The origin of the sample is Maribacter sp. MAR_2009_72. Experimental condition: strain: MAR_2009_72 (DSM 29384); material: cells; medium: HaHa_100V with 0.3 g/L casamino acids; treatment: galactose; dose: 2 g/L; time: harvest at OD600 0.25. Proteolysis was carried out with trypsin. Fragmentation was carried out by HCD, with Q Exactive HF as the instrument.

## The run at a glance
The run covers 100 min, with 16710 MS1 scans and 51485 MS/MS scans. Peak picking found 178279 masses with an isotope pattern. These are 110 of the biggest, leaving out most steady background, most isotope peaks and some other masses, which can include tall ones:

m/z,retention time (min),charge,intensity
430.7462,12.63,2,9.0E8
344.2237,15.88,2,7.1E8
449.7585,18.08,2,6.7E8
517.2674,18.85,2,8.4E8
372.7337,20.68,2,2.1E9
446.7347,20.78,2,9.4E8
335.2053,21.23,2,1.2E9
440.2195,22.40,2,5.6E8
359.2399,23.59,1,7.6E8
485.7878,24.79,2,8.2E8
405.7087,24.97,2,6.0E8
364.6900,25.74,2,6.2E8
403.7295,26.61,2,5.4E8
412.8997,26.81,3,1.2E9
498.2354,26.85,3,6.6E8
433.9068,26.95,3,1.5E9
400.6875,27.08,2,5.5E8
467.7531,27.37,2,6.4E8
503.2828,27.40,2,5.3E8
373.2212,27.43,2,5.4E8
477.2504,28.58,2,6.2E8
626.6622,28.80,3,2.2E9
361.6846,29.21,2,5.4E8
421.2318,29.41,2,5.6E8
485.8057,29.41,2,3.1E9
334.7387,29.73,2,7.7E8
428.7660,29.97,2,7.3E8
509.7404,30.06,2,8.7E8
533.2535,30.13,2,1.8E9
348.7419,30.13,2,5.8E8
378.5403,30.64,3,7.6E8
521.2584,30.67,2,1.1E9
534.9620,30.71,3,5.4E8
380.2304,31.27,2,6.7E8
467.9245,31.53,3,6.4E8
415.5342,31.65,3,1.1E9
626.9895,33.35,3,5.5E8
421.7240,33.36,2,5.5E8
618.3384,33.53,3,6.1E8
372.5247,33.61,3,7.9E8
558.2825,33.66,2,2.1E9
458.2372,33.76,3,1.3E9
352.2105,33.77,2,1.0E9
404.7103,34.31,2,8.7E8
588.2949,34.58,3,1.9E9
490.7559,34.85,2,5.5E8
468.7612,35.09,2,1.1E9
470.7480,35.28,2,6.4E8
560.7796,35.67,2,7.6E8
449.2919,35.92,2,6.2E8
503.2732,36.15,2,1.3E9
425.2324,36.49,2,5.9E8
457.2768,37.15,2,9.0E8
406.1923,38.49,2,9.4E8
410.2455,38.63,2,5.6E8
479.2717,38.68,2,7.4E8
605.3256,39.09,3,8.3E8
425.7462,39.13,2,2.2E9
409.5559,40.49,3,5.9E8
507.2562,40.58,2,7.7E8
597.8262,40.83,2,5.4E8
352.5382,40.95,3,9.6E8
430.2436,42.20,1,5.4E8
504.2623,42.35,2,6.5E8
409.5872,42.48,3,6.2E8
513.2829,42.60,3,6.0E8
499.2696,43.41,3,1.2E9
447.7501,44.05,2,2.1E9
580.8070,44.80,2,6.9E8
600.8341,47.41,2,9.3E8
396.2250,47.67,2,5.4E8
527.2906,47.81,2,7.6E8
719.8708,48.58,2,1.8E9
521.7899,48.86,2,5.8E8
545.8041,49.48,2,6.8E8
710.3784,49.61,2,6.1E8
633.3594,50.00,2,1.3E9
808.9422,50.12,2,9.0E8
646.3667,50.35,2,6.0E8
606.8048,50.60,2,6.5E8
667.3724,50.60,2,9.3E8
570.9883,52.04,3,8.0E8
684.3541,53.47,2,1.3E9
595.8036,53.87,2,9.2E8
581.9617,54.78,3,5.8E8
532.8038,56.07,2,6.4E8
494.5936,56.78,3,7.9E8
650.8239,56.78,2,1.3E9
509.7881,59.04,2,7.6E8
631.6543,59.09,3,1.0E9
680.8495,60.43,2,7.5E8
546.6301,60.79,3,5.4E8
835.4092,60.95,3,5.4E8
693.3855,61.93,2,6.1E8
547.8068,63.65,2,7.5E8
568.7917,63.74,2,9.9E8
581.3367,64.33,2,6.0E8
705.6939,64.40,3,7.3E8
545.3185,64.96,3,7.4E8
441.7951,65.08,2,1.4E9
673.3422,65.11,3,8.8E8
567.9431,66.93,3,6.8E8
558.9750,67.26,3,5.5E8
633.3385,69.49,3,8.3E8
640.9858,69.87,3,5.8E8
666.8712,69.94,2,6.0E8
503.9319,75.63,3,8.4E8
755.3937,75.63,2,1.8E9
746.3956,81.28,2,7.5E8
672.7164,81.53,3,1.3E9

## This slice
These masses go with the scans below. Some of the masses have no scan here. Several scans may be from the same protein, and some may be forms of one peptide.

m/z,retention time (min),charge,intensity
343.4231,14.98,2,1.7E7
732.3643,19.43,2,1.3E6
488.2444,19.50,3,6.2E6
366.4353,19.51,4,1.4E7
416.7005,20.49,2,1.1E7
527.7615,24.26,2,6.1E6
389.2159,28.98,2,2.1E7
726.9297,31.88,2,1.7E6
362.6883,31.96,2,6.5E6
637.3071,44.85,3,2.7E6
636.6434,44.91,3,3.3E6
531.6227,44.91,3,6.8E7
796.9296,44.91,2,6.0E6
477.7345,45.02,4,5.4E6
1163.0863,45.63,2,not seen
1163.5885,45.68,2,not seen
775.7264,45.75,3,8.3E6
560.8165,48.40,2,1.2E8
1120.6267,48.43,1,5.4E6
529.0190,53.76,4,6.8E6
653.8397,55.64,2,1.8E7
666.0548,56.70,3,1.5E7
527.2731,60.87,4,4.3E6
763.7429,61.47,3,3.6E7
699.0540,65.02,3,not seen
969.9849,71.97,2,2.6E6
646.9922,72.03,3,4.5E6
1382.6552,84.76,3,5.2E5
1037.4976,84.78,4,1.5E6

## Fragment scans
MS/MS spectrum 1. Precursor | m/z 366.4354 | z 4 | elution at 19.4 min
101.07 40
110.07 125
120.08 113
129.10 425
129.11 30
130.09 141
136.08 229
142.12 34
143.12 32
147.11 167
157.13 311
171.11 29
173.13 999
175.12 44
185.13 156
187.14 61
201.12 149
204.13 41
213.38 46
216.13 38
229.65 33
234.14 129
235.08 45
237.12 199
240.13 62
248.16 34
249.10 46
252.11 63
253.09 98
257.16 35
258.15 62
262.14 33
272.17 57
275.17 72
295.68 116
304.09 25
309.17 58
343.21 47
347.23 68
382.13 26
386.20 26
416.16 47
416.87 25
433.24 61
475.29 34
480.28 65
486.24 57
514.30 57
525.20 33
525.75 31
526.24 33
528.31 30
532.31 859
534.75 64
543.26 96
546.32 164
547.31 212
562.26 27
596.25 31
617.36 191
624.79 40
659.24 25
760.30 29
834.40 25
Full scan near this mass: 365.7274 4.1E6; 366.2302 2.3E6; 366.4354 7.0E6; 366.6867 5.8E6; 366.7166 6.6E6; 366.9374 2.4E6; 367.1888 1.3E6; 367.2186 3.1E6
Best candidate: LTYNHEDDKISK
Probability: 0.99
Close rivals: none in contention
Interpreted peaks: y1-H2O 129.10; immonium Y 136.08; y1 147.11; y1-NH3 130.09; y2 234.14; immonium H 110.07; y5^2+ 295.68; y9^2+ 543.26; y3 347.23; y9-NH3^2+ 534.75; a2 187.14; y8^2+ 486.24; y10^2+ 624.79; y2-H2O 216.13; y4-NH3^2+ 229.65; int HED 382.13; y10^3+ 416.87; y7 834.40

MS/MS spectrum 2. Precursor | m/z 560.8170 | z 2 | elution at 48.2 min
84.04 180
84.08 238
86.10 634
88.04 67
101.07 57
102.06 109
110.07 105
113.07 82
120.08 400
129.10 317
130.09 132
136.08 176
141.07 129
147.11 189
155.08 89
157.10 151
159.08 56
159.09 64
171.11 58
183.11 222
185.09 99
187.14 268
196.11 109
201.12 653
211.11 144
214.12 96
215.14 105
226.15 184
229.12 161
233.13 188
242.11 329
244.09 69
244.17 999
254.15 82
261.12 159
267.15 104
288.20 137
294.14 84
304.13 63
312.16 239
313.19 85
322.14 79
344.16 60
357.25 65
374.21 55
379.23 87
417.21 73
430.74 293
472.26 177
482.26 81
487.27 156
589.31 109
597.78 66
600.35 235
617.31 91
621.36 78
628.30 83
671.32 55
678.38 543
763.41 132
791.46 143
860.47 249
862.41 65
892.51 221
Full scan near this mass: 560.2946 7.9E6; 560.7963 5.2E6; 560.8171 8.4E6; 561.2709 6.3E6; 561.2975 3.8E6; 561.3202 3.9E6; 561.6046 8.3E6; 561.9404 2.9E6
Best candidate: EVTLGYTLPK
Probability: 0.99
Close rivals: none in contention
Interpreted peaks: y2 244.17; a2 201.12; immonium L/I 86.10; y6 678.38; y1-H2O 129.10; int TL-CO 187.14; b3-H2O 312.16; immonium K-NH3 84.08; y8 892.51; y1 147.11; y2-H2O 226.15; immonium E-H2O 84.04; immonium Y 136.08; b2 229.12; b2-H2O 211.11; y7 791.46; y1-NH3 130.09; a1 102.06; int TL 215.14; b5-H2O 482.26; int GYT 322.14; y5 621.36; y3 357.25; int GYT-H2O 304.13; int LG 171.11
Likely interfering peptide: GTTPYIGWPK/2 at m/z 560.30, with b2 159.08; y4 487.27; y5 600.35; y6 763.41; y7 860.47

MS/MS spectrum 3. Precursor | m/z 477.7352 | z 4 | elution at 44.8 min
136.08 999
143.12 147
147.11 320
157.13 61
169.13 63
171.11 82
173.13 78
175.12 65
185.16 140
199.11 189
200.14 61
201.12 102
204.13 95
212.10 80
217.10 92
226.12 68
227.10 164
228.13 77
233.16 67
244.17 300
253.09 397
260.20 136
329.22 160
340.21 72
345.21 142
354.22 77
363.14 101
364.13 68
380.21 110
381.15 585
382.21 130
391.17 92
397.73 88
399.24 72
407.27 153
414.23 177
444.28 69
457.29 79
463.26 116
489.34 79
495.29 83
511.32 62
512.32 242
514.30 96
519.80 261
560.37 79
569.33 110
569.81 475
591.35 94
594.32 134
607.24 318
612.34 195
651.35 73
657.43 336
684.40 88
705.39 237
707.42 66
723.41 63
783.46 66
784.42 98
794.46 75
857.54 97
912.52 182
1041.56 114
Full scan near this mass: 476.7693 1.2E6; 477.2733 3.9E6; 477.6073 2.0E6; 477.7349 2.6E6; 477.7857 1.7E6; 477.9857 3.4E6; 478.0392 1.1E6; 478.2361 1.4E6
Best candidate: DHQPEYPEKDVYFLK
Probability: 0.99
Close rivals: none in contention
Interpreted peaks: immonium Y 136.08; b3 381.15; y9^2+ 569.81; b2 253.09; y1 147.11; b5 607.24; int PE-CO 199.11; y7 912.52; int PE 227.10; y3 407.27; y2 260.20; y8 1041.56; y9^3+ 380.21; b3-H2O 363.14; y6 784.42; y3^2+ 204.13; y10^2+ 651.35; b3-NH3 364.13; int QP 226.12
Likely interfering peptide: KGVNLPNTNISLPALTKK/4 at m/z 477.79, with b4 399.24; y4 489.34; y5 560.37; y6 657.43; b7 723.41; y8 857.54

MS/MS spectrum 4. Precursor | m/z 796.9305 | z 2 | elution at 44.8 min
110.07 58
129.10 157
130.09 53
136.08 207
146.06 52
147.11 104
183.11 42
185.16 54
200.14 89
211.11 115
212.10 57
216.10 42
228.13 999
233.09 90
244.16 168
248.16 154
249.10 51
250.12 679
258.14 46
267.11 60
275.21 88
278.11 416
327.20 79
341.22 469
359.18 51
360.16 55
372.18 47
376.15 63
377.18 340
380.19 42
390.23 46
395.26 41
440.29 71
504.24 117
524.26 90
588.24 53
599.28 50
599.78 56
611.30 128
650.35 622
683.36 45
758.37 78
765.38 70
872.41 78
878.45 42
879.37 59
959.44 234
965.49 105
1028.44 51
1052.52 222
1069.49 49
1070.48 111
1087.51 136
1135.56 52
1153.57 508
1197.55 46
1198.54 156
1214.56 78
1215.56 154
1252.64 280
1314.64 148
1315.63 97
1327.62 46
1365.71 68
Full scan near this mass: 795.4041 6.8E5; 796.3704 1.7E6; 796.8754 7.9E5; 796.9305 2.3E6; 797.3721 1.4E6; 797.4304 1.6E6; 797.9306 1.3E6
Best candidate: INIVTSSIDPYDKK
Probability: 0.99
Close rivals: none in contention
Interpreted peaks: b2 228.13; y5 650.35; y10 1153.57; b3 341.22; y11 1252.64; y9 1052.52; immonium Y 136.08; y1-H2O 129.10; int PYDK 504.24; b2-NH3 211.11; y8 965.49; y1 147.11; a2 200.14; y2 275.21; int NIV 327.20; b4 440.29; y6 765.38; y12 1365.71; int DPY 376.15; y1-NH3 130.09; y10-H2O 1135.56; y3 390.23; y12^2+ 683.36
Likely interfering peptide: NYVQQSNFSFETK/2 at m/z 796.37, with y2 248.16; b2 278.11; b3 377.18; y5 611.30; y6 758.37; y7 872.41; y8 959.44; y9 1087.51; y10 1215.56

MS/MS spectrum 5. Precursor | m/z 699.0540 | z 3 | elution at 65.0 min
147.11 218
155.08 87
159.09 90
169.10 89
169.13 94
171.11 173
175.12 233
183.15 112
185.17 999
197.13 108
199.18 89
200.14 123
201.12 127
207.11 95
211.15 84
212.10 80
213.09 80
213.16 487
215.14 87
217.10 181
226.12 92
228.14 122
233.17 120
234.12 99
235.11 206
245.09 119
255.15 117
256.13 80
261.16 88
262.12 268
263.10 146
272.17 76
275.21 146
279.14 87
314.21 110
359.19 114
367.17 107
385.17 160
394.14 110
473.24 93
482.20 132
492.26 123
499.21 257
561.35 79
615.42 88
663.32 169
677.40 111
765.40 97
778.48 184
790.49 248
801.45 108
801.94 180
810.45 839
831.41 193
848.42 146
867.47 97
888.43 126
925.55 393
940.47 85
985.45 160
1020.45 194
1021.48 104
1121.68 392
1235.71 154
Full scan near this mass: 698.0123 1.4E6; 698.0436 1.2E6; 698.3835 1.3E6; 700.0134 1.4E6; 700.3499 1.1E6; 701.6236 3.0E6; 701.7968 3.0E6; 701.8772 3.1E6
Best candidate: VIFNPGTENPVFYNLLKK with an M+2 precursor
Probability: 0.99
Close rivals: none in contention
Interpreted peaks: a2 185.17; y14^2+ 810.45; b2 213.16; y7 925.55; y9 1121.68; int FN 262.12; int PGTEN 499.21; y1 147.11; y6 778.48; y14-NH3^2+ 801.94; int PGTE 385.17; y10 1235.71; y2 275.21; int NL-CO 200.14; int NL 228.14; int IF-CO 233.17; int PV 197.13; y14-H2O^2+ 801.45; int FN-CO 234.12; y15^2+ 867.47; int PV-CO 169.13; int IF 261.16; y5 615.42; int PG 155.08; int NP 212.10; int PGT 256.13; y9^2+ 561.35

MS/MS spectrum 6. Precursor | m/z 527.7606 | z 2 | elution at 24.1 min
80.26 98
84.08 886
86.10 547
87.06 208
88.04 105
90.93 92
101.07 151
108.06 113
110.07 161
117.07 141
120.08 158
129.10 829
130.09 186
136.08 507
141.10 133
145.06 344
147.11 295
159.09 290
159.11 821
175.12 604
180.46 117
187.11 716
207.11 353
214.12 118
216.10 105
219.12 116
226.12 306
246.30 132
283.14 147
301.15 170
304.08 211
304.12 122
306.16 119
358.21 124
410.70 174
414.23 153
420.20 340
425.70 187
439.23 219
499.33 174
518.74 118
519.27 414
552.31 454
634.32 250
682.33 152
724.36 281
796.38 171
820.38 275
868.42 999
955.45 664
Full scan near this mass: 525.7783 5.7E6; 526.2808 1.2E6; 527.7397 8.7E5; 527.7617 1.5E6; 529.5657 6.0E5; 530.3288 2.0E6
Best candidate: VSGSGDITYR
Probability: 0.90
Close rivals: none in contention
Interpreted peaks: y8 868.42; a2 159.11; b2 187.11; y9 955.45; y1 175.12; immonium L/I 86.10; immonium Y 136.08; y4 552.31; int SG 145.06; b3-H2O 226.12; y6 724.36; y3 439.23; y8-H2O^2+ 425.70; int SG-CO 117.07; immonium D 88.04

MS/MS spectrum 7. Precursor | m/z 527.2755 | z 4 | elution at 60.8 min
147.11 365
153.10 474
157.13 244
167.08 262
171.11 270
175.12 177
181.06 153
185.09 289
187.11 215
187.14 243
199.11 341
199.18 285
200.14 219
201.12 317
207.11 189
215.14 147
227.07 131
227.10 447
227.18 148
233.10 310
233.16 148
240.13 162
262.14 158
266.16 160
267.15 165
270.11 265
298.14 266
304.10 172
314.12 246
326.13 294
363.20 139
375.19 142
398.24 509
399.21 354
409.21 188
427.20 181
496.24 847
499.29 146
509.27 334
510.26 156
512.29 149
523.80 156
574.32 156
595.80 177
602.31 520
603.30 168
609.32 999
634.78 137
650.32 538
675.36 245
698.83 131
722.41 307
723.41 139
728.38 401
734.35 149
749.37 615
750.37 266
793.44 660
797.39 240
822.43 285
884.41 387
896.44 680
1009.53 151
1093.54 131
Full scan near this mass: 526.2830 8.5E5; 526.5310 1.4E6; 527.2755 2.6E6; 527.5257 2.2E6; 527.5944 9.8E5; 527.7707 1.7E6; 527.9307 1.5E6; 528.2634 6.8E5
Best candidate: EDVANKNVNLLFFGNFHK
Probability: 0.90
Close rivals: none in contention
Interpreted peaks: y7 896.44; y6 749.37; y5 602.31; y1 147.11; b3-H2O 326.13; b8-NH3^2+ 427.20; y2-NH3 267.15; y2-H2O 266.16; y8 1009.53; y6^2+ 375.19; b2-H2O 227.07

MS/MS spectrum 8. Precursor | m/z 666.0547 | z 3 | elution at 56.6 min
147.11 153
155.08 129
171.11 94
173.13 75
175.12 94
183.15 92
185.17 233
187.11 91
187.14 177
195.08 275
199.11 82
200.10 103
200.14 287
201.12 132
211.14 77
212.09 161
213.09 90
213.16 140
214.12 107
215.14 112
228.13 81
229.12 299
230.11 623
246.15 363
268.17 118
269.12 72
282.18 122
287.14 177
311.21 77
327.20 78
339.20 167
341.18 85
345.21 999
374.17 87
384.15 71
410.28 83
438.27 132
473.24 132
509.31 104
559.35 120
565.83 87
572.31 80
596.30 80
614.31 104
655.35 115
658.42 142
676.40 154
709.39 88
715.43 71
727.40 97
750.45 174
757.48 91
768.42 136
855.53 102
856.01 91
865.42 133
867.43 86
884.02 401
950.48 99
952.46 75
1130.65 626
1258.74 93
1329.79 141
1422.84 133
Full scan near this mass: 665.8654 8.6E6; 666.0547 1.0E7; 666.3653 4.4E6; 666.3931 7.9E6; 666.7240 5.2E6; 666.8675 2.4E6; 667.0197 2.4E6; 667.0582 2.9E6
Best candidate: TQGPLAVAKPFEVVTIPTK
Probability: 0.99
Close rivals: none in contention
Interpreted peaks: y3 345.21; y10 1130.65; b2 230.11; y17^2+ 884.02; int EV 229.12; int AK 200.14; int TI-CO 187.14; b3 287.14; y14^2+ 750.45; int GPLA 339.20; y1 147.11; y6 658.42; y12 1329.79; int VT 201.12; int PFEV 473.24; int GP 155.08; int PLA 282.18; y5 559.35; int GPL 268.17; int TI 215.14; int AV 171.11; y11 1258.74; int PL-CO 183.15; y7 757.48; b2-NH3 213.09; y10^2+ 565.83; int PFE 374.17; int PT 199.11; int PFEVV 572.31; y3-H2O 327.20; int PL 211.14; int VT-CO 173.13; b3-H2O 269.12

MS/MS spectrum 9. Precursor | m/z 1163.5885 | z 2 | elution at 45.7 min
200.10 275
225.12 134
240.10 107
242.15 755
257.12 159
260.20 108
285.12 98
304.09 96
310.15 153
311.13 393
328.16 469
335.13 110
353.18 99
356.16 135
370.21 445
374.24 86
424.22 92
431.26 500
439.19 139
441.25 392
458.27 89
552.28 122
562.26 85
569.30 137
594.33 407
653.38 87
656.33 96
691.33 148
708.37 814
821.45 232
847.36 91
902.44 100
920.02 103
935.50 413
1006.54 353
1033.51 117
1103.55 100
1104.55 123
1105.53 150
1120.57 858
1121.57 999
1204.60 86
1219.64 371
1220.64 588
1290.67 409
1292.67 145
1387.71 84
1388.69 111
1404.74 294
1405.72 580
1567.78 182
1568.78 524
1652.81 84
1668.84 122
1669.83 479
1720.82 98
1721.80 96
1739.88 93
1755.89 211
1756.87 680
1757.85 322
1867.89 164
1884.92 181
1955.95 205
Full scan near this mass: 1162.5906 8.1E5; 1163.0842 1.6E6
Best candidate: LQQAQSTYNAVNANINYGNIK with an M+2 precursor
Probability: 0.95
Close rivals: none in contention
Interpreted peaks: y10 iso1 1121.57; y10 1120.57; y6 708.37; b2 242.15; y11 iso1 1220.64; y14 iso1 1568.78; y4 431.26; int QQA 328.16; b3 370.21; y8 935.50; y12 1290.67; y5 594.33; b4 441.25; y11 1219.64; y9 1006.54; int QA 200.10; y7 821.45; y14 1567.78; int QQ 257.12; b10 1105.53; b5 569.30; b2-NH3 225.12; y10-NH3 iso1 1104.55; y15 1668.84; b5-NH3 552.28; y19-NH3^2+ 1033.51; int NYG 335.13; y2 260.20; b8-H2O 902.44; y10-NH3 1103.55; b3-NH3 353.18; b6 656.33; b4-NH3 424.22; y3 374.24; b11 1204.60; y13-NH3 1387.71

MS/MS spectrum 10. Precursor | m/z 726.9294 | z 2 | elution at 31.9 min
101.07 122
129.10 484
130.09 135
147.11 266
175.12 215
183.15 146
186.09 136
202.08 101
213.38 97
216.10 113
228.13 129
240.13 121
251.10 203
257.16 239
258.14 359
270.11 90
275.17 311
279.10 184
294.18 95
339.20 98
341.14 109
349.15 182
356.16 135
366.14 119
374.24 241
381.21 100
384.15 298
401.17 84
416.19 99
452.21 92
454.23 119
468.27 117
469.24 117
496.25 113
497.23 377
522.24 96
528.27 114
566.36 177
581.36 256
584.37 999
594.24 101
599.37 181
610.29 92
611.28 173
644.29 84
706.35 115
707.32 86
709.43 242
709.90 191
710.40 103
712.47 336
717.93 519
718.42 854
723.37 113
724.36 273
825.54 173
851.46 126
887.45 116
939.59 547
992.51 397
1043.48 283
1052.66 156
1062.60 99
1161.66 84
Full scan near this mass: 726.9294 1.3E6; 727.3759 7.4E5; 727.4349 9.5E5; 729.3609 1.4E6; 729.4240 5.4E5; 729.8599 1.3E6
Best candidate: QGTNINLKPIVQK
Probability: 0.99
Close rivals: none in contention
Interpreted peaks: y5 584.37; prec-NH3^2+ 718.42; y8 939.59; prec-H2O^2+ 717.93; y1-H2O 129.10; b5-NH3 497.23; y2-NH3 258.14; y6 712.47; y2 275.17; b4-NH3 384.15; b7-NH3 724.36; y1 147.11; y3 374.24; y2-H2O 257.16; y7 825.54; b6-NH3 611.28; y9 1052.66; b2 186.09; y1-NH3 130.09; int NI 228.13; b8-H2O 851.46; a1 101.07; b5-H2O 496.25; b7-H2O 723.37; int TN 216.10; b10-NH3 1062.60; b6-H2O 610.29; b3-NH3 270.11; b4 401.17; b11-NH3 1161.66

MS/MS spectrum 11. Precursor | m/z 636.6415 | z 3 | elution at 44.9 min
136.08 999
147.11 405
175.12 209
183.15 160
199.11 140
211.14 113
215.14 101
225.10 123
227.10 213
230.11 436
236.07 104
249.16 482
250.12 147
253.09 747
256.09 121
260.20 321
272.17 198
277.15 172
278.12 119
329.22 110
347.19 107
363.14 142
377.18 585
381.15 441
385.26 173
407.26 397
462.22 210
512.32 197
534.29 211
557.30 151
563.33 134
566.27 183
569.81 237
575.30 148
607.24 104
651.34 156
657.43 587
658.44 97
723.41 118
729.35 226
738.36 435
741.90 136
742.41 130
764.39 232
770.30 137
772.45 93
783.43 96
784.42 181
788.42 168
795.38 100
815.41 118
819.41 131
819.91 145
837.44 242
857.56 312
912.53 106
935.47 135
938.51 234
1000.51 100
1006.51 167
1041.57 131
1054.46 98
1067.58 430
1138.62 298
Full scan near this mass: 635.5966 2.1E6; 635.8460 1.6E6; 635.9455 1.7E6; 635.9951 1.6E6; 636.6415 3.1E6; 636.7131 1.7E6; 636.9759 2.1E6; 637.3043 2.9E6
The same neutral mass as scan 3, in a different charge state and at about the same time. Shared peaks include scan 3's y1, y2, y3, y6, y7, y8, y9^2+ and y10^2+.
Best candidate: DHQPEYPEKDVYFLK
Probability: 0.99
Close rivals: none in contention
Interpreted peaks: immonium Y 136.08; b2 253.09; b3 381.15; y1 147.11; y3 407.26; y2 260.20; y9 1138.62; y9^2+ 569.81; y12^2+ 764.39; y6 784.42; y4-NH3^2+ 277.15; y10^2+ 651.34; y13-NH3^2+ 819.91; b3-H2O 363.14; b6 770.30; y13-H2O^2+ 819.41; y8 1041.57; a2 225.10; y7 912.53; b5 607.24
Likely interfering peptide: KGVNLPNTNISLPALTKK/3 at m/z 636.71, with b5 512.32; y6 657.43; b7 723.41; b9 938.51

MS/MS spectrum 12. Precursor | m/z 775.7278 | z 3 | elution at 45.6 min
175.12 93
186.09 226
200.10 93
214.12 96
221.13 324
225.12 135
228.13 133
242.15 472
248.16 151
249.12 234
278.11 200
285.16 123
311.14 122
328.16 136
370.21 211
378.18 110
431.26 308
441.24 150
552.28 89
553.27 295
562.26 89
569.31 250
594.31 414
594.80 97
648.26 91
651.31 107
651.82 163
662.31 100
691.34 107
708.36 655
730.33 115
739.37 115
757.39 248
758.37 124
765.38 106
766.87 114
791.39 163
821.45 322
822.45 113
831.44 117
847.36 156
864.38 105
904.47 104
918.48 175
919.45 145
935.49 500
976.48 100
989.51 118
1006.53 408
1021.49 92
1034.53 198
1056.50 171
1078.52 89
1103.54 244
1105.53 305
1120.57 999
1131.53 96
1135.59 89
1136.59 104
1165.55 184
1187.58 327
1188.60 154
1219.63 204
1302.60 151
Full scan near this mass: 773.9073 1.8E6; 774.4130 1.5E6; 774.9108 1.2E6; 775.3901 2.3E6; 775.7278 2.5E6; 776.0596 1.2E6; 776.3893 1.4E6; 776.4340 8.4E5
Best candidate: LQQAQSTYNAVNANINYGNIK with an M+1 precursor
Probability: 0.99
Close rivals: none in contention
Interpreted peaks: y10 1120.57; y6 708.36; y8 935.49; b2 242.15; y5 594.31; y9 1006.53; b11-NH3 1187.58; y7 821.45; y4 431.26; b10 1105.53; b5 569.31; b7 757.39; y10-NH3 1103.54; int NA 186.09; b3 370.21; y11 1219.63; int YN 278.11; b4 441.24; int QQA 328.16; b2-NH3 225.12; int NI 228.13; int NAV 285.16; y9-NH3 989.51; b7-H2O 739.37; y6-NH3 691.34; int VN 214.12; int QA 200.10; b5-NH3 552.28

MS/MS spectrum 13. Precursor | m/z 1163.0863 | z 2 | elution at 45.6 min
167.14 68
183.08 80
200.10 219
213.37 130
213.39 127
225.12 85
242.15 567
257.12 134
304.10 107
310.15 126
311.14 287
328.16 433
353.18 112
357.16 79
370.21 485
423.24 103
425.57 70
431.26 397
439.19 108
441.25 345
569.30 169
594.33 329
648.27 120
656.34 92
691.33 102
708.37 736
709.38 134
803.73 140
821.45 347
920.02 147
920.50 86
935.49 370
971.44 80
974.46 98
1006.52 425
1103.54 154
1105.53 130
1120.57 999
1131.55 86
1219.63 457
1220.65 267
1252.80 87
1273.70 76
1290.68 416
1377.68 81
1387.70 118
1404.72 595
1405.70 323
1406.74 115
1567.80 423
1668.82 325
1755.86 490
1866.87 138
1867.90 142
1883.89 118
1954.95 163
Best candidate: LQQAQSTYNAVNANINYGNIK with an M+1 precursor
Probability: 0.99
Close rivals: none in contention
Interpreted peaks: y10 1120.57; y6 708.37; y13 1404.72; b2 242.15; y16 1755.86; b3 370.21; y11 1219.63; int QQA 328.16; y9 1006.52; y14 1567.80; y12 1290.68; y4 431.26; y8 935.49; y7 821.45; b4 441.25; y5 594.33; y15 1668.82; int QA 200.10; b5 569.30; y18 1954.95; y10-NH3 1103.54; y17-NH3 1866.87; int QQ 257.12; b10 1105.53; y13-NH3 1387.70; b3-NH3 353.18; b4-H2O 423.24; y6-NH3 691.33; b6 656.34; b2-NH3 225.12

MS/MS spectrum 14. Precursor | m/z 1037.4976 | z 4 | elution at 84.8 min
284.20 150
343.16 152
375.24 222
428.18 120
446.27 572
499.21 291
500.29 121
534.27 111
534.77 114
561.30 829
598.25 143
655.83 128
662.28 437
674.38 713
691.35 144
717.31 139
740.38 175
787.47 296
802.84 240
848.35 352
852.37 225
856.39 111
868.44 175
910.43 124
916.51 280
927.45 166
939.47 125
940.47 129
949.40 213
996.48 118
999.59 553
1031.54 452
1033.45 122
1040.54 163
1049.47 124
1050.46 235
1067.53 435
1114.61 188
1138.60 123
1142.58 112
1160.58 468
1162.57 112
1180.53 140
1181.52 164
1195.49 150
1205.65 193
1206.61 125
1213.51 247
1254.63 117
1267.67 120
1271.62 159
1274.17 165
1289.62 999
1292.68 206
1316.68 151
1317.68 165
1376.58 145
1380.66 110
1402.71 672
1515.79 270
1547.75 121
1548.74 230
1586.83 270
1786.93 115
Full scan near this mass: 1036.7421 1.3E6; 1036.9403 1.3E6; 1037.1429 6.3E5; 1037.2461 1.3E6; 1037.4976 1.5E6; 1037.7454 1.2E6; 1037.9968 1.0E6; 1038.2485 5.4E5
Best candidate: DPSQAYWTTYYNNVINDLNSAQALIEEDEILDAVTR with an M+2 precursor
Probability: 0.90
Close rivals: none in contention
Interpreted peaks: y11 1289.62; y5 561.30; y6 674.38; y12 1402.71; y4 446.27; y10 1160.58; y9 1031.54; b6 662.28; b7 848.35; y7 787.47; b5 499.21; y8 916.51; y13 1515.79; y14 1586.83; b10 1213.51; b9 1050.46; y3 375.24; b8 949.40; y11-H2O 1271.62; int IND 343.16; b10-H2O 1195.49; b11 1376.58; b4 428.18; y10-H2O 1142.58

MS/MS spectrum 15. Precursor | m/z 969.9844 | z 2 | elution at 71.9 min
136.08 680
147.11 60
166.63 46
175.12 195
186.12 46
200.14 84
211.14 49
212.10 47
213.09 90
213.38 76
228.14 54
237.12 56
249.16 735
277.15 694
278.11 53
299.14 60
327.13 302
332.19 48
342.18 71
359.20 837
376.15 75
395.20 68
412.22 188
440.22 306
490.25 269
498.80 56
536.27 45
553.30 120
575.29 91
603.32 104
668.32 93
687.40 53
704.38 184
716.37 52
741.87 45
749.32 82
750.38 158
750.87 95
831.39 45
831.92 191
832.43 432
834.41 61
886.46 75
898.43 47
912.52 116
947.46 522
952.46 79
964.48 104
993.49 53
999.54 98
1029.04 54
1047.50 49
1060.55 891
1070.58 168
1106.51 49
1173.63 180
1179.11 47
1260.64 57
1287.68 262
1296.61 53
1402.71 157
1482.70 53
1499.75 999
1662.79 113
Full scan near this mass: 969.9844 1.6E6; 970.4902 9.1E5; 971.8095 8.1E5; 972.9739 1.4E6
Best candidate: LYYPDNIIDQTLMPSR
Probability: 0.99
Close rivals: none in contention
Interpreted peaks: y13 1499.75; y9 1060.55; y3 359.20; a2 249.16; b2 277.15; immonium Y 136.08; y8 947.46; y7 832.43; b3 440.22; int PDN 327.13; y4 490.25; y11 1287.68; y1 175.12; y14^2+ 831.92; a3 412.22; y6 704.38; y10 1173.63; y13^2+ 750.38; y12 1402.71; int PDNII 553.30; y14 1662.79; y5 603.32; int PDNIID 668.32; int PD 213.09; int NI-CO 200.14; b6-NH3 749.32; int YPD 376.15; y3-NH3 342.18; int NI 228.14; y13-NH3 1482.70; y13-NH3^2+ 741.87

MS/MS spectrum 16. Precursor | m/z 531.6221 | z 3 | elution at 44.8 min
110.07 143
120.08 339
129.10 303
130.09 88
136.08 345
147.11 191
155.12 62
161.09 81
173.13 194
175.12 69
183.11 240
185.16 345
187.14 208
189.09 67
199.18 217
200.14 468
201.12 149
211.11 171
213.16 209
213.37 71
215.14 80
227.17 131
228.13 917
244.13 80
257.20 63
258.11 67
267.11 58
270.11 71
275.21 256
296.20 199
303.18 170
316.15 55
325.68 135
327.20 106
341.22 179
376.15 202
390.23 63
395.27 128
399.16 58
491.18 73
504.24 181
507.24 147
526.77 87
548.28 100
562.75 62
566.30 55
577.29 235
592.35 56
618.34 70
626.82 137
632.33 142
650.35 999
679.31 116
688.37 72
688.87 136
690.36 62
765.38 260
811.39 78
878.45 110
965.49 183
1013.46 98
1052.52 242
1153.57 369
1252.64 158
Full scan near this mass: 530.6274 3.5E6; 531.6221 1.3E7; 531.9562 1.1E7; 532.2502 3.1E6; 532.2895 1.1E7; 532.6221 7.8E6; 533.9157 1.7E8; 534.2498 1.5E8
Same neutral mass as scan 4, in a different charge state and at about the same time. Shared peaks include scan 4's y2, y3, y5, y6, y8, y9, y10 and y11.
Best candidate: INIVTSSIDPYDKK
Probability: 0.99
Close rivals: none in contention
Interpreted peaks: y5 650.35; b2 228.13; a2 200.14; y10 1153.57; immonium Y 136.08; int IV-CO 185.16; y1-H2O 129.10; y6 765.38; y2 275.21; y9 1052.52; int VT-H2O 183.11; y10^2+ 577.29; int IV 213.16; int DPY 376.15; int VT-CO 173.13; y1 147.11; y8 965.49; int PYDK 504.24; b3 341.22; b2-NH3 211.11; y11 1252.64; int VT 201.12; y11^2+ 626.82; y5^2+ 325.68; y7 878.45; int NIV 327.20; y1-NH3 130.09; y9^2+ 526.77; int TS-CO 161.09; int DK 244.13; int DPYD 491.18; int TS 189.09; y2-H2O 257.20; y3 390.23; int SID 316.15

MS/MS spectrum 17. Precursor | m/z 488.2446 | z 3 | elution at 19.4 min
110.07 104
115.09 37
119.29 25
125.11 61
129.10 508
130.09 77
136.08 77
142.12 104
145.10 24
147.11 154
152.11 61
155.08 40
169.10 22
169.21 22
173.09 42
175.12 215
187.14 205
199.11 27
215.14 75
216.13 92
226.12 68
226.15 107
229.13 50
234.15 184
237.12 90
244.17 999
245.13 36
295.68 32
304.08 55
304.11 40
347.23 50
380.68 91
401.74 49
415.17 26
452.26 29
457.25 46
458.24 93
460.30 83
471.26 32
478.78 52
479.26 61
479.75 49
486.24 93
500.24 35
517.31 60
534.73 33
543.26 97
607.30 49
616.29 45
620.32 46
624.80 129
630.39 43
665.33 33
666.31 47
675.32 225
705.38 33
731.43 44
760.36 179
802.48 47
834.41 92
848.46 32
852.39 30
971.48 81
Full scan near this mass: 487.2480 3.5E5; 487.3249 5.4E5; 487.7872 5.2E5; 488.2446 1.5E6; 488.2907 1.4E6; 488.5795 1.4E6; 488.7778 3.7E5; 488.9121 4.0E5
Same neutral mass as scan 1, in a different charge state and at about the same time. Shared peaks include that scan's y1, y2, y3, y5^2+, y7, y8^2+, y9^2+ and y10^2+.
Best candidate: LTYNHEDDKISK
Probability: 0.99
Close rivals: none in contention
Interpreted peaks: y1-H2O 129.10; y11^2+ 675.32; a2 187.14; y2 234.15; y1 147.11; y10^2+ 624.80; immonium H 110.07; y9^2+ 543.26; y8^2+ 486.24; y7 834.41; y2-H2O 216.13; y8 971.48; immonium Y 136.08; y1-NH3 130.09; b2 215.14; y3 347.23; y11-H2O^2+ 666.31; y10-NH3^2+ 616.29; y6 705.38; y5^2+ 295.68; int YNH 415.17

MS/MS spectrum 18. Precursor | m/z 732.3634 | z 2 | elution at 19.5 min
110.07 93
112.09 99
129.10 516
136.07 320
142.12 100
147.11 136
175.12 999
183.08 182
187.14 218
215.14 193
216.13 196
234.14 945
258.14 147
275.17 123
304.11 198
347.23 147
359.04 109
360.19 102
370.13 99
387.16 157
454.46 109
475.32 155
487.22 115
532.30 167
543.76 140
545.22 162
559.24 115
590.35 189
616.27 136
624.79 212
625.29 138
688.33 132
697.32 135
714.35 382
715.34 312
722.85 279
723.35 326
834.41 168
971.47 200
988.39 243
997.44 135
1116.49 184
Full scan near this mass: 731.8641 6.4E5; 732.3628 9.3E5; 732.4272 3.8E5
Best candidate: LTYNHEDDKISK with an M+1 precursor
Probability: 0.99
Close rivals: none in contention
Interpreted peaks: y2 234.14; y1-H2O 129.10; prec-NH3^2+ 723.35; immonium Y 136.07; prec-H2O^2+ 722.85; b8 988.39; a2 187.14; y10^2+ 624.79; y8 971.47; y2-H2O 216.13; b2 215.14; y5 590.35; b9 1116.49; y7 834.41; y4 475.32; y3 347.23; y10-NH3^2+ 616.27; y1 147.11; b3-H2O 360.19; immonium H 110.07

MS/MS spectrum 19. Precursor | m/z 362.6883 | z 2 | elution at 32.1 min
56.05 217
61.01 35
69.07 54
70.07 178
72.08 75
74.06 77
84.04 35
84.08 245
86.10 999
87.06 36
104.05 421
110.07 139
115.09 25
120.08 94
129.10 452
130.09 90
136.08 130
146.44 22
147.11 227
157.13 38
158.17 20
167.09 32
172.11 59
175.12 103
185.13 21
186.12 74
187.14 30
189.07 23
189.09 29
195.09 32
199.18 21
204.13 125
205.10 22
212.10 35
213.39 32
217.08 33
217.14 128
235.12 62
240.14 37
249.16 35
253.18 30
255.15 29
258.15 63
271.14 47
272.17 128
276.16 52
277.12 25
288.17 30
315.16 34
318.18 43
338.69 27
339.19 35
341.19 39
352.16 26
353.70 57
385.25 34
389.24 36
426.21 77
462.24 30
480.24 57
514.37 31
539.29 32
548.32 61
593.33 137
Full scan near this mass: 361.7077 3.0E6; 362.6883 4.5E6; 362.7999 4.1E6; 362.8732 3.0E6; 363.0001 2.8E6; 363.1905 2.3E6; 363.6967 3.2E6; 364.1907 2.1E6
Best candidate: no reliable match

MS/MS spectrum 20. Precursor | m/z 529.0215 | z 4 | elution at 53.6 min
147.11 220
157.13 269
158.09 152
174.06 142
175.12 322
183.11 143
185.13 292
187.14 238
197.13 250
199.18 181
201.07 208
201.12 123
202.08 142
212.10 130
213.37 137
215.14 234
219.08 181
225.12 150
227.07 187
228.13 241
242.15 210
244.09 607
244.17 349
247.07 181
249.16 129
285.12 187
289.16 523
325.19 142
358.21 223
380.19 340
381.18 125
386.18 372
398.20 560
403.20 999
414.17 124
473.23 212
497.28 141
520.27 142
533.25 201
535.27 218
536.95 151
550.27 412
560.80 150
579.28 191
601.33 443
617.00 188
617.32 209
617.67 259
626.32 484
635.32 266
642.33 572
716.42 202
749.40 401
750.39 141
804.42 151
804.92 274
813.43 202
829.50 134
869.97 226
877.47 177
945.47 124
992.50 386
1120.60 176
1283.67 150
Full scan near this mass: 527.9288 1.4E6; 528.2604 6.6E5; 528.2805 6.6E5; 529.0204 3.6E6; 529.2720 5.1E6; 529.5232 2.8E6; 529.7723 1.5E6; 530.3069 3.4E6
Best candidate: MDQLQTIYKDYIKDNPK
Probability: 0.99
Close rivals: none in contention
Interpreted peaks: y10^2+ 642.33; y5 601.33; y12^2+ 749.40; y8 992.50; y2 244.17; y13-NH3^2+ 804.92; y14^2+ 869.97; y3 358.21; y1 147.11; y4 473.23; y13^2+ 813.43; a2 219.08; b2 247.07; y7 877.47; y9 1120.60; y13-H2O^2+ 804.42; y9^2+ 560.80; y10 1283.67; int IYKD 520.27

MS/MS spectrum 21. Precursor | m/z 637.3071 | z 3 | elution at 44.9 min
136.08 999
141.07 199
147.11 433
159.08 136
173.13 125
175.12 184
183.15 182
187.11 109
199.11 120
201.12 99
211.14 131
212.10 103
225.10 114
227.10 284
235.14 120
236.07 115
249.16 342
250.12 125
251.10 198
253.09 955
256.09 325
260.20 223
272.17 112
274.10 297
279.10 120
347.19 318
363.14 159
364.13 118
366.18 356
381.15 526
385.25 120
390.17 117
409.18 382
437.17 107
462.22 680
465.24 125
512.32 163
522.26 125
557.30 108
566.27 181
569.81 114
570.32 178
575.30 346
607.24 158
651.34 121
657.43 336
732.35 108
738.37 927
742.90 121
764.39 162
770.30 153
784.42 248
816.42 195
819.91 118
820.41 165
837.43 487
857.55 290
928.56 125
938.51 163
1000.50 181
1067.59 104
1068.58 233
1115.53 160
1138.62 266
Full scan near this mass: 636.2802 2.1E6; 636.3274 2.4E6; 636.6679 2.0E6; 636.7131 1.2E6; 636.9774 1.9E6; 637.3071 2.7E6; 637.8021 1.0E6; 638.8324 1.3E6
Best candidate: DHQPEYPEKDVYFLK with an M+2 precursor
Probability: 0.90
Close rivals: none in contention
Interpreted peaks: immonium Y 136.08; b2 253.09; b3 381.15; y1 147.11; y9 1138.62; y6 784.42; y2 260.20; y9^2+ iso1 570.32; y13-NH3^2+ iso1 820.41; y12^2+ 764.39; b3-H2O 363.14; b5 607.24; b6 770.30; y10^2+ 651.34; b3-NH3 364.13; y13-NH3^2+ 819.91; int PEY 390.17; y9^2+ 569.81; a2 225.10; int PEKDVY 732.35

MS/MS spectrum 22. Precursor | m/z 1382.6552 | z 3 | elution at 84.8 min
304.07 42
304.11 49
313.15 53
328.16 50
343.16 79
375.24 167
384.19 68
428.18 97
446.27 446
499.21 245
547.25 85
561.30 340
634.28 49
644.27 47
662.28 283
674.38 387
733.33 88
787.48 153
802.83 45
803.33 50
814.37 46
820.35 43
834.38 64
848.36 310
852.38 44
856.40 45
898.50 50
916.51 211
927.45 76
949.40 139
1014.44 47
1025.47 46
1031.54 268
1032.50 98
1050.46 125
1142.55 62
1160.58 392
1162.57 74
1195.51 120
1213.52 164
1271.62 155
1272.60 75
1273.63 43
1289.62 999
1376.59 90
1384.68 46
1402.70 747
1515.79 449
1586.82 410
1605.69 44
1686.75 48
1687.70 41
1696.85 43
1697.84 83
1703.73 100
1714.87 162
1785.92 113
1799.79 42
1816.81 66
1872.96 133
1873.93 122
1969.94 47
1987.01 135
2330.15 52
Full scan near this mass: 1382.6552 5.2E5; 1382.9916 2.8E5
Best candidate: DPSQAYWTTYYNNVIN[Deamidated]DLNSAQALIEEDEILDAVTR
Probability: 0.55
Close rivals: DPSQAYWTTYYNNVINDLNSAQALIEEDEILDAVTR with an M+1 precursor [0.25]; DPSQAYWTTYYNNVINDLN[Deamidated]SAQALIEEDEILDAVTR [0.10]; anything else [0.10]
Interpreted peaks under the best match: y11 1289.62; y12 1402.70; y13 1515.79; y4 446.27; y14 1586.82; y10 1160.58; y6 674.38; y5 561.30; b7 848.36; b6 662.28; y9 1031.54; b5 499.21; y8 916.51; y3 375.24; b10 1213.52; y15 1714.87; y11-H2O 1271.62; y7 787.48; b8 949.40; y18 1987.01; y17 1872.96; b9 1050.46; b10-H2O 1195.51; y16 1785.92; b14 1703.73; b4 428.18; b11 1376.59; int PSQAYW 733.33; int PSQAY 547.25; int DLN 343.16; y11-NH3 1272.60; int PSQA 384.19; b15 1816.81; int PSQ 313.15; y21 2330.15; y8-H2O 898.50; int NNV 328.16; b6-H2O 644.27; b15-NH3 1799.79

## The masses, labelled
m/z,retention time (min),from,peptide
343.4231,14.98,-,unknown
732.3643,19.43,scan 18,LTYNHEDDKISK with an M+1 precursor
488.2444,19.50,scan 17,LTYNHEDDKISK
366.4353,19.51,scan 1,LTYNHEDDKISK
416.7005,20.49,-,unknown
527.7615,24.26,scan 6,VSGSGDITYR
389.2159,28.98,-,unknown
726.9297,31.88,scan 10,QGTNINLKPIVQK
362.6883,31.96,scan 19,unknown
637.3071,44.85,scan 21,DHQPEYPEKDVYFLK with an M+2 precursor
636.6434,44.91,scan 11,DHQPEYPEKDVYFLK
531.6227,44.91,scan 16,INIVTSSIDPYDKK
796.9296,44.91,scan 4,INIVTSSIDPYDKK
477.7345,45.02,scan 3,DHQPEYPEKDVYFLK
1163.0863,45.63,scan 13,LQQAQSTYNAVNANINYGNIK with an M+1 precursor
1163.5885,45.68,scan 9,LQQAQSTYNAVNANINYGNIK with an M+2 precursor
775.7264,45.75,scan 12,LQQAQSTYNAVNANINYGNIK with an M+1 precursor
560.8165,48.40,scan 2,EVTLGYTLPK
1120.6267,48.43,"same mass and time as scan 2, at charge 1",EVTLGYTLPK
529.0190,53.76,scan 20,MDQLQTIYKDYIKDNPK
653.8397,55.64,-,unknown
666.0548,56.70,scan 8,TQGPLAVAKPFEVVTIPTK
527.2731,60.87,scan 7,EDVANKNVNLLFFGNFHK
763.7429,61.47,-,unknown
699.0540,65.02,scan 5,VIFNPGTENPVFYNLLKK with an M+2 precursor
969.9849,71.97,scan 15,LYYPDNIIDQTLMPSR
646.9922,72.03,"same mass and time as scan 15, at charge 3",LYYPDNIIDQTLMPSR
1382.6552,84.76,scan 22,DPSQAYWTTYYNNVIN[Deamidated]DLNSAQALIEEDEILDAVTR (uncertain)
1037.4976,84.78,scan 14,DPSQAYWTTYYNNVINDLNSAQALIEEDEILDAVTR with an M+2 precursor